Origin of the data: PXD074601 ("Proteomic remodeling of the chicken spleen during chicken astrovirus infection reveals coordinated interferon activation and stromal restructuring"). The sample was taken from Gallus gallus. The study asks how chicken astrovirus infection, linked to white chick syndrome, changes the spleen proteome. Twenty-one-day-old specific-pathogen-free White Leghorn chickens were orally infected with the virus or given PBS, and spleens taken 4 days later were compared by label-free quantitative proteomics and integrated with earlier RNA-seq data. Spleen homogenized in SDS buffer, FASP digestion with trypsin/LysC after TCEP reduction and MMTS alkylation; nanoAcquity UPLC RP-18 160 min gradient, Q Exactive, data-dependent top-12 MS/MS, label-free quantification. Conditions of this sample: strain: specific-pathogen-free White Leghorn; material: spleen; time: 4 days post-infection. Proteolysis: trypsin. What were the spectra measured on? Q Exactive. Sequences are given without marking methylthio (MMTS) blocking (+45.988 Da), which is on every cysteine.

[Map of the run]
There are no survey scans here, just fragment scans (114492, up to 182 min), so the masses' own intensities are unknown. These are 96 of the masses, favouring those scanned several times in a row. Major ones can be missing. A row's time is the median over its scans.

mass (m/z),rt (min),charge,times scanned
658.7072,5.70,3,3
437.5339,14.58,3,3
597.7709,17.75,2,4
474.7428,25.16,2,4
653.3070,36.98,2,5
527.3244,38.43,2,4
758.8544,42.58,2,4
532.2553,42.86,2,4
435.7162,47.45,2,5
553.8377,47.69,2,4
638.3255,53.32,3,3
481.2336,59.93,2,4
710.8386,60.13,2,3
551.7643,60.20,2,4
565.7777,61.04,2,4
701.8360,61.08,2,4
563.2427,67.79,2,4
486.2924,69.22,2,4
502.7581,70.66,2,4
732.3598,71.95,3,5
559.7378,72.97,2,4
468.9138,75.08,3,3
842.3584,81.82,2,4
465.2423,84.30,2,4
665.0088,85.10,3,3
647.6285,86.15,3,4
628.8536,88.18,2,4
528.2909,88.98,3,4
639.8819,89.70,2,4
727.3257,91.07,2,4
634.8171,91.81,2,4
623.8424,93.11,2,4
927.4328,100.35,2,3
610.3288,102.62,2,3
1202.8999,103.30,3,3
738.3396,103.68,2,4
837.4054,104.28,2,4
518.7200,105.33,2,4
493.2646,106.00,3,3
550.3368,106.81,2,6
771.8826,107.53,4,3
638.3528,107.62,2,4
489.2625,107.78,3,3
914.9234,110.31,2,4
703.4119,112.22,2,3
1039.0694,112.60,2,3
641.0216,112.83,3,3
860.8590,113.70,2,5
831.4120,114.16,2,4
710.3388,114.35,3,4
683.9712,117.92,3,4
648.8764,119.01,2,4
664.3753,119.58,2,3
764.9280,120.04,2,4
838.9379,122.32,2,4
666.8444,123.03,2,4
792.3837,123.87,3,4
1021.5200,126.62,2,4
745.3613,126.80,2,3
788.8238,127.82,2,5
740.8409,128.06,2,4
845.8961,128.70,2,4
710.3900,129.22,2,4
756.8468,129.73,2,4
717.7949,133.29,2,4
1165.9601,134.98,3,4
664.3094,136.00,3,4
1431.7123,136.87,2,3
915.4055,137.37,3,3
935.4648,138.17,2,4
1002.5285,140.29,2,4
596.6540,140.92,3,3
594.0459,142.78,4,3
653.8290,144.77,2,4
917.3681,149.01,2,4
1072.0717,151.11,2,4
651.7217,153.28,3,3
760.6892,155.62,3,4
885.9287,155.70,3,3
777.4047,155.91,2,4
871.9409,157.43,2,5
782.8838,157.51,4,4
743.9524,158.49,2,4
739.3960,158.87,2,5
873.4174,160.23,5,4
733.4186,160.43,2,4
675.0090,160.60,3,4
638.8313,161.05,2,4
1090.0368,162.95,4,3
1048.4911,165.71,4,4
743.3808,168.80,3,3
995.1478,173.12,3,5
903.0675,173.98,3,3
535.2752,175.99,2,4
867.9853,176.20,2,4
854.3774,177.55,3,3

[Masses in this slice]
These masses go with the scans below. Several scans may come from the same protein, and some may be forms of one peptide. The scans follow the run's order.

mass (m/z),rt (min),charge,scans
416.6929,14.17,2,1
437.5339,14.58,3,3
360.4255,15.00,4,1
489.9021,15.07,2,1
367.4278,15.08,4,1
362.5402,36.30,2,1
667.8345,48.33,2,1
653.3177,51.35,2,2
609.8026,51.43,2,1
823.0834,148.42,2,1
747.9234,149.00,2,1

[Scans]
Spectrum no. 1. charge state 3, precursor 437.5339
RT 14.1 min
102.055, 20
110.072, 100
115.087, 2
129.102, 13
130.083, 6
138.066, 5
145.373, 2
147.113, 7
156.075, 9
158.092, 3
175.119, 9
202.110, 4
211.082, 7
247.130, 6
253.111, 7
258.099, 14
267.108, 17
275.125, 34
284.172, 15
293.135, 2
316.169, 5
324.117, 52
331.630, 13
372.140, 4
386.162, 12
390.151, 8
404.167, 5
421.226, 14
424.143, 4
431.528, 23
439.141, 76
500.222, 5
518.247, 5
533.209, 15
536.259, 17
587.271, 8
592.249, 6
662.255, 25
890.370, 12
Sequence: HHEEEIDHHK 0.99
Protein: ATPase inhibitor, mitochondrial (ATPIF1, A0A8V0YY44)
Matched peaks: [(102.055, "immonium E"), (110.072, "immonium H"), (129.102, "y1-H2O"), (138.066, "b2++"), (147.113, "y1"), (247.130, "a2"), (267.108, "b4++"), (275.125, "b2"), (284.172, "y2"), (316.169, "y5-H2O++"), (331.630, "b5++"), (386.162, "b3-H2O"), (390.151, "internal DHH"), (404.167, "b3"), (421.226, "y3"), (431.528, "precursor-H2O+++"), (518.247, "y4-H2O"), (533.209, "b4"), (536.259, "y4"), (587.271, "y9++"), (662.255, "b5"), (890.370, "b7")]

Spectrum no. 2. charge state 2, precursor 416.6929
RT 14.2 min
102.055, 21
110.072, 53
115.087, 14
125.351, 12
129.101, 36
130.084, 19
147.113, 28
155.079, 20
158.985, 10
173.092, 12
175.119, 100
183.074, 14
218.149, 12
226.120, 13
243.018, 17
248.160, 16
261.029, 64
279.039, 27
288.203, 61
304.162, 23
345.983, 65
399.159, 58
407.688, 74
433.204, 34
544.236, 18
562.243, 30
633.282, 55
Sequence: QAAEEER 0.95
Protein: ATPase inhibitor, mitochondrial (ATPIF1, A0A8V0YY44)
Matched peaks: [(102.055, "immonium E"), (175.119, "y1"), (183.074, "b2-NH3"), (304.162, "y2"), (407.688, "precursor-H2O++"), (433.204, "y3"), (544.236, "y4-H2O"), (562.243, "y4"), (633.282, "y5")]

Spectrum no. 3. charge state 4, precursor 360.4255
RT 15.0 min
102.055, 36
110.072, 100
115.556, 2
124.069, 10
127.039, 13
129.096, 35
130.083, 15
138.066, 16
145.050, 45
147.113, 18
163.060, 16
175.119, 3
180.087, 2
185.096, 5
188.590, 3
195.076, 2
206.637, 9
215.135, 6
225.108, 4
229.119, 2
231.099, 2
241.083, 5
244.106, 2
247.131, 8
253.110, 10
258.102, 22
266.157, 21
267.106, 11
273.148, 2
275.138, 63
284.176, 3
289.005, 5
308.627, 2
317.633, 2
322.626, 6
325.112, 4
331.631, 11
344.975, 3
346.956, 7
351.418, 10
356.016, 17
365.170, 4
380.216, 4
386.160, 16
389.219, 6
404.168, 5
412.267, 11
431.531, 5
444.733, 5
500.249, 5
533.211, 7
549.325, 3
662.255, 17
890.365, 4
Relative to scan 1, this peptide measures about 128.09 Da heavier. Shared peaks include that scan's b2++, b3, b4, b4++, b5, b5++, b7 and y1. Shifted by that mass: scan 1's y2 to 412.267 (y3 here), y3 to 549.325 (y4 here).
Sequence: HHEEEIDHHKK 0.99
Protein: ATPase inhibitor, mitochondrial (ATPIF1, A0A8V0YY44)
Matched peaks: [(102.055, "immonium E"), (110.072, "immonium H"), (138.066, "b2++"), (147.113, "y1"), (206.637, "y3++"), (229.119, "internal ID"), (247.131, "a2"), (258.102, "b4-H2O++"), (267.106, "b4++"), (322.626, "b5-H2O++"), (331.631, "b5++"), (380.216, "y6-H2O++"), (386.160, "b3-H2O"), (389.219, "y6++"), (404.168, "b3"), (412.267, "y3"), (431.531, "b10+++"), (533.211, "b4"), (549.325, "y4"), (662.255, "b5"), (890.365, "b7")]

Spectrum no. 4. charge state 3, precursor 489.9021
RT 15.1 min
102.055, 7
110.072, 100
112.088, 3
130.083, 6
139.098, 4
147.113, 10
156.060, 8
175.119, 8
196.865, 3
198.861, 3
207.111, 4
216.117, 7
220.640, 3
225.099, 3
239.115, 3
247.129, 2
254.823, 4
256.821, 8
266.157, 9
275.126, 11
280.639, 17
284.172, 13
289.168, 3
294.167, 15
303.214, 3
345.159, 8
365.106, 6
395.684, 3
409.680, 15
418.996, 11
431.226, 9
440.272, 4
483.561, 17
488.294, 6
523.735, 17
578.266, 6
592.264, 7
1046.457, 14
Sequence: RHHEEEIDHHK selected as M+1 0.99
Protein: ATPase inhibitor, mitochondrial (ATPIF1, A0A8V0YY44)
Matched peaks: [(102.055, "immonium E"), (110.072, "immonium H"), (112.088, "immonium R-NH3"), (147.113, "y1"), (207.111, "b3-H2O++"), (216.117, "b3++"), (247.129, "internal HH-CO"), (275.126, "internal HH"), (280.639, "b4++"), (284.172, "y2"), (294.167, "b2"), (345.159, "b5++"), (409.680, "b6++"), (431.226, "b3"), (483.561, "precursor-H2O+++"), (523.735, "b8++"), (578.266, "y9-H2O++"), (592.264, "b9++"), (1046.457, "b8")]

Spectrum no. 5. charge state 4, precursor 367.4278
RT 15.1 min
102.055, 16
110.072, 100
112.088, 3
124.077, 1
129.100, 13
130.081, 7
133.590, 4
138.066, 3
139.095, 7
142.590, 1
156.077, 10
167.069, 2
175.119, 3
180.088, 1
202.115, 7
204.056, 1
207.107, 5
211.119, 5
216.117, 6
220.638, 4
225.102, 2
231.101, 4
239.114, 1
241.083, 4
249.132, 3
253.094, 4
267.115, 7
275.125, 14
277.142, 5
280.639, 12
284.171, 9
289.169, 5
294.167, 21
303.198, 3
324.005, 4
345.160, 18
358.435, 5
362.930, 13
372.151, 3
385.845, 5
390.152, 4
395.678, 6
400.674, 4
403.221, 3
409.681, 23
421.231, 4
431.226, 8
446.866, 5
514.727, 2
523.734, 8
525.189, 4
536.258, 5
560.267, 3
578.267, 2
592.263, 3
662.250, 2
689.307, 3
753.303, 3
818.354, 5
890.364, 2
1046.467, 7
Compared with scan 1, the neutral mass is about 156.10 Da heavier. Recurring here: that scan's y2, y3 and y4. Moved by the same mass, divided by the ion's charge: scan 1's b2 to 431.226 (b3 here), b2++ to 216.117 (b3++ here), b3 to 560.267 (b4 here), b4 to 689.307 (b5 here), b4++ to 345.160 (b5++ here).
Sequence: RHHEEEIDHHK 0.99
Protein: ATPase inhibitor, mitochondrial (ATPIF1, A0A8V0YY44)
Matched peaks: [(102.055, "immonium E"), (110.072, "immonium H"), (112.088, "immonium R-NH3"), (142.590, "y2++"), (211.119, "y3++"), (216.117, "b3++"), (253.094, "internal DH"), (275.125, "internal HH"), (277.142, "b2-NH3"), (280.639, "b4++"), (284.171, "y2"), (294.167, "b2"), (345.160, "b5++"), (390.152, "internal DHH"), (400.674, "b6-H2O++"), (403.221, "y3-H2O"), (409.681, "b6++"), (421.231, "y3"), (431.226, "b3"), (514.727, "b8-H2O++"), (523.734, "b8++"), (536.258, "y4"), (560.267, "b4"), (578.267, "y9-H2O++"), (592.263, "b9++"), (689.307, "b5"), (818.354, "b6"), (1046.467, "b8")]

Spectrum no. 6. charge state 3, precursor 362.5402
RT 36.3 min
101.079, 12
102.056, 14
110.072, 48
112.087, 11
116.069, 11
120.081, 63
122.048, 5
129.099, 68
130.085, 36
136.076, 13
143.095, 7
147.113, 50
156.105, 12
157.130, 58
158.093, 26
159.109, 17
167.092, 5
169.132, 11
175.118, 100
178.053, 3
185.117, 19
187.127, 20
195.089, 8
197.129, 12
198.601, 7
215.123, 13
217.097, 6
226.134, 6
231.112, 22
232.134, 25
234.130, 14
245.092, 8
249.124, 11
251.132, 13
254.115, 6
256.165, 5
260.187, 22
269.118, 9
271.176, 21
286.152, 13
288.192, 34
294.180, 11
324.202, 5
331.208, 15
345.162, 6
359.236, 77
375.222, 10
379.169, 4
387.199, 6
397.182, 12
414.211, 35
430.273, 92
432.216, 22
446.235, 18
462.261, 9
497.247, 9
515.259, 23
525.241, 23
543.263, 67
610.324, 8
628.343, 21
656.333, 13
Sequence: EREQLAALR 0.65
Protein: ATPase inhibitor, mitochondrial (ATPIF1, A0A8V0YY44), if the peptide is right
Matched peaks: [(102.056, "a1"), (112.087, "immonium R-NH3"), (158.093, "y1-NH3"), (175.118, "y1"), (256.165, "internal LAA"), (269.118, "b2-NH3"), (271.176, "y2-NH3"), (286.152, "b2"), (359.236, "y3"), (387.199, "a3"), (397.182, "b3-H2O"), (430.273, "y4"), (525.241, "b4-H2O"), (656.333, "b5")]

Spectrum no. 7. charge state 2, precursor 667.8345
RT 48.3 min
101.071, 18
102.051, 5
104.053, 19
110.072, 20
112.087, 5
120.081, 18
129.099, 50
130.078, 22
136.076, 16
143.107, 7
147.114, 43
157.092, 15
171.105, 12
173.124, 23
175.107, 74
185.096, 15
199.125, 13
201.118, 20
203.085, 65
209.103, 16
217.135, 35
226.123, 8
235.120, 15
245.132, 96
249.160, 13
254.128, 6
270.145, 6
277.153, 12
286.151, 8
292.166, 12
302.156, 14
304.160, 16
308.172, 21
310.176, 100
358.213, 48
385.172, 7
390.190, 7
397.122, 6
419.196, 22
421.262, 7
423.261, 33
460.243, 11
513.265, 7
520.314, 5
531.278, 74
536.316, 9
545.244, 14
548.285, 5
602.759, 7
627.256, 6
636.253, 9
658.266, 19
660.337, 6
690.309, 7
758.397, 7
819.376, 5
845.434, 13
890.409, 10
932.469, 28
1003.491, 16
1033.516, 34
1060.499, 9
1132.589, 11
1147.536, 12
Sequence: MAVTSSNIPSAEK 0.99
Protein: Myosin phosphatase Rho-interacting protein (MPRIP, A0A8V0ZS46)
Matched peaks: [(104.053, "immonium M"), (147.114, "y1"), (203.085, "b2"), (302.156, "b3"), (385.172, "internal PSAE"), (513.265, "y5-H2O"), (531.278, "y5"), (758.397, "y7"), (845.434, "y8"), (932.469, "y9"), (1033.516, "y10"), (1132.589, "y11")]

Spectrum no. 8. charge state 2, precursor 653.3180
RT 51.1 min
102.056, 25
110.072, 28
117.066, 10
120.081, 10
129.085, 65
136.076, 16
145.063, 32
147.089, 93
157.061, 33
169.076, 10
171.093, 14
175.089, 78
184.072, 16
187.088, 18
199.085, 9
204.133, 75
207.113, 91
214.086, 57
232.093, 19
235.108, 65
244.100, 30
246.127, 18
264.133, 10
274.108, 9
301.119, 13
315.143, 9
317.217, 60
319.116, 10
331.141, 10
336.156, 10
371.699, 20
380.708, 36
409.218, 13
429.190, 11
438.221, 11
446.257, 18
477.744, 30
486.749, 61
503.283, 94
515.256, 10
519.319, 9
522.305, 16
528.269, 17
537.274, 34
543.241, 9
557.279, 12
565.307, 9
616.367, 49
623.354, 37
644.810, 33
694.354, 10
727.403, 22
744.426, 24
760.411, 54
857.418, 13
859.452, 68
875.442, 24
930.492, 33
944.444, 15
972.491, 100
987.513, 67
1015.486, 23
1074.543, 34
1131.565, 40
Sequence: SSGSGADQLGELGK 0.99
Protein: ATPase inhibitor, mitochondrial (ATPIF1, A0A8V0YY44)
Matched peaks: [(102.056, "immonium E"), (157.061, "b2-H2O"), (204.133, "y2"), (232.093, "b3"), (317.217, "y3"), (446.257, "y4"), (503.283, "y5"), (557.279, "y12-H2O++"), (616.367, "y6"), (644.810, "precursor-NH3++"), (727.403, "y7-NH3"), (744.426, "y7"), (859.452, "y8"), (930.492, "y9"), (987.513, "y10"), (1074.543, "y11"), (1131.565, "y12")]

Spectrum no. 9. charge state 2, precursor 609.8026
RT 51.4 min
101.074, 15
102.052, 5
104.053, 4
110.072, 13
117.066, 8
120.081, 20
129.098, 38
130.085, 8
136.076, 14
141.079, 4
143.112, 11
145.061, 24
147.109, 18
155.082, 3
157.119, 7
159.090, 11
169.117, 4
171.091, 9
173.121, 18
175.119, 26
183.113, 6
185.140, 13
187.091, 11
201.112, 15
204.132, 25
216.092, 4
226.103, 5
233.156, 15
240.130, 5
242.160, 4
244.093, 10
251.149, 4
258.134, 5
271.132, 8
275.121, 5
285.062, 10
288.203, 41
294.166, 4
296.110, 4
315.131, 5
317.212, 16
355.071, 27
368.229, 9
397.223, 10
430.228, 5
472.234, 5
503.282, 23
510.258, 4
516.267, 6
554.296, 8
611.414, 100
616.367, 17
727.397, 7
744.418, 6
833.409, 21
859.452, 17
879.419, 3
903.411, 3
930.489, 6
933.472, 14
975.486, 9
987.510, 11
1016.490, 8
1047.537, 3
Compared with scan 8, the neutral mass is about 87.03 Da lighter. Recurring here: that scan's y2, y5, y6, y7, y8, y9 and y10. Shifted by that mass: that scan's b3 to 145.061 (b2 here).
Sequence: SGSGADQLGELGK 0.99
Protein: ATPase inhibitor, mitochondrial (ATPIF1, A0A8V0YY44)
Matched peaks: [(117.066, "a2"), (130.085, "y1-NH3"), (145.061, "b2"), (204.132, "y2"), (430.228, "y8++"), (503.282, "y5"), (616.367, "y6"), (727.397, "y7-NH3"), (744.418, "y7"), (859.452, "y8"), (930.489, "y9"), (987.510, "y10")]

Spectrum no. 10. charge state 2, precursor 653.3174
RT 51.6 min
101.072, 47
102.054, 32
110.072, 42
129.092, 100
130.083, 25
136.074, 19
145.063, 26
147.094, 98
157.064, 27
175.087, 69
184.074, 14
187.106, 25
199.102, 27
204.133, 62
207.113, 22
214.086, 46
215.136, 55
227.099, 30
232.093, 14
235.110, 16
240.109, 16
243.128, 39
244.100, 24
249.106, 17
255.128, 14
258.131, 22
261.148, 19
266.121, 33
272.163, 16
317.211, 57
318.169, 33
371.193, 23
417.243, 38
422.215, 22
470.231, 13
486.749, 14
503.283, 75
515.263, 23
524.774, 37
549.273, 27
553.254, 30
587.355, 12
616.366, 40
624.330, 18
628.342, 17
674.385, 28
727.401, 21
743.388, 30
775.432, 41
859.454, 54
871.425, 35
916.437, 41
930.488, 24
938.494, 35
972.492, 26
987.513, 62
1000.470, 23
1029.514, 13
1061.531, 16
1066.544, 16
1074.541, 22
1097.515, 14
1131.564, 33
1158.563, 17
The same precursor as scan 8. The peaks in common include that scan's y2, y5, y6, y8, y9, y10, y11 and y12.
Sequence: SSGSGADQLGELGK 0.99
Protein: ATPase inhibitor, mitochondrial (ATPIF1, A0A8V0YY44)
Matched peaks: [(101.072, "immonium Q"), (102.054, "immonium E"), (187.106, "y2-NH3"), (204.133, "y2"), (232.093, "b3"), (503.283, "y5"), (616.366, "y6"), (727.401, "y7-NH3"), (859.454, "y8"), (930.488, "y9"), (987.513, "y10"), (1074.541, "y11"), (1131.564, "y12")]

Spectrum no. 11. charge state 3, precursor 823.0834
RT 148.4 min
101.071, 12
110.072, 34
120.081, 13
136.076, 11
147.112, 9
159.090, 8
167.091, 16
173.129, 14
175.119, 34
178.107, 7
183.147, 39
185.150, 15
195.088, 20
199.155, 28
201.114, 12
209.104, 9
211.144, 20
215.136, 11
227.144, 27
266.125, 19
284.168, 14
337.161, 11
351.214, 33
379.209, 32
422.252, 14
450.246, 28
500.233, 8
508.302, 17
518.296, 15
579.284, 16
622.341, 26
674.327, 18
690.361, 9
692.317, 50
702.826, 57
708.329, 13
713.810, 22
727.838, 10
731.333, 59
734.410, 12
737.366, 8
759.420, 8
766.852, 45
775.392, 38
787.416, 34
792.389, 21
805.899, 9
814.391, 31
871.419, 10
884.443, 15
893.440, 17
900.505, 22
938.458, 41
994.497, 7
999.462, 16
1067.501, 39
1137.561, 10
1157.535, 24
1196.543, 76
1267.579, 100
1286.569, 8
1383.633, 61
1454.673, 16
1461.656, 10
Sequence: PIYGGWLLLAPEGTDFDNPVHR 0.99
Protein: Myosin phosphatase Rho-interacting protein (MPRIP, A0A8V0ZS46)
Matched peaks: [(110.072, "immonium H"), (120.081, "immonium F"), (136.076, "immonium Y"), (159.090, "immonium W"), (175.119, "y1"), (183.147, "a2"), (211.144, "b2"), (500.233, "y8++"), (508.302, "y4"), (622.341, "y5"), (674.327, "b6"), (692.317, "y12++"), (727.838, "y13++"), (737.366, "y6"), (759.420, "a7"), (787.416, "b7"), (884.443, "y7"), (900.505, "b8"), (999.462, "y8"), (1157.535, "y10"), (1286.569, "y11"), (1383.633, "y12"), (1454.673, "y13")]

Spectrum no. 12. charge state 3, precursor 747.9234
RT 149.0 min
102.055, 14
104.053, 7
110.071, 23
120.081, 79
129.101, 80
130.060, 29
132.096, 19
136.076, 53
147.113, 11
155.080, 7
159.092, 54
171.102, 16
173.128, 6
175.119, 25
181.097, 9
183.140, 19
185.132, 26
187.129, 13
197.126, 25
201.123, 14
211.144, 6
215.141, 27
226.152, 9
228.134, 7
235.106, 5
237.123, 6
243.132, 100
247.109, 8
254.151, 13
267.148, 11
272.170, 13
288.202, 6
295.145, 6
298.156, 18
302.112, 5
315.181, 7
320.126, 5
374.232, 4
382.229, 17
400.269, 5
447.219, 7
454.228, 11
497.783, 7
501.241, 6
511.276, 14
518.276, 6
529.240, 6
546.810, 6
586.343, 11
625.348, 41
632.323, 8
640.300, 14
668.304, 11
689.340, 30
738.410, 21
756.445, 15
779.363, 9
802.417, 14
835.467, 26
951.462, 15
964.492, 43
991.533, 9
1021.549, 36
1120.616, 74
Sequence: none found

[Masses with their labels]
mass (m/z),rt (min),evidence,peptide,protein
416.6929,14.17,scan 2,QAAEEER,ATPIF1
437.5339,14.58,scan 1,HHEEEIDHHK,ATPIF1
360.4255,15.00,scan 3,HHEEEIDHHKK,ATPIF1
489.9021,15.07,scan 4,RHHEEEIDHHK selected as M+1,ATPIF1
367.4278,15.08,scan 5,RHHEEEIDHHK,ATPIF1
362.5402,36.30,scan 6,EREQLAALR (uncertain),"ATPIF1, if the peptide is right"
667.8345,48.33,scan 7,MAVTSSNIPSAEK,MPRIP
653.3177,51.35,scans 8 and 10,SSGSGADQLGELGK,ATPIF1
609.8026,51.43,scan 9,SGSGADQLGELGK,ATPIF1
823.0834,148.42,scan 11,PIYGGWLLLAPEGTDFDNPVHR,MPRIP
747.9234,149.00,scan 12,unknown,-

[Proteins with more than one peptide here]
- Scans 1, 2, 3, 4, 5, 8, 9 and 10: 6 peptides of ATPase inhibitor, mitochondrial (ATPIF1, A0A8V0YY44). These scans cover residues 25-38, 61-67 and 82-93 of its 116 residues. Scan 6 may belong here too.
- Scans 7 and 11: 2 peptides of Myosin phosphatase Rho-interacting protein (MPRIP, A0A8V0ZS46). These scans cover residues 43-64 and 174-186 of its 2337 residues.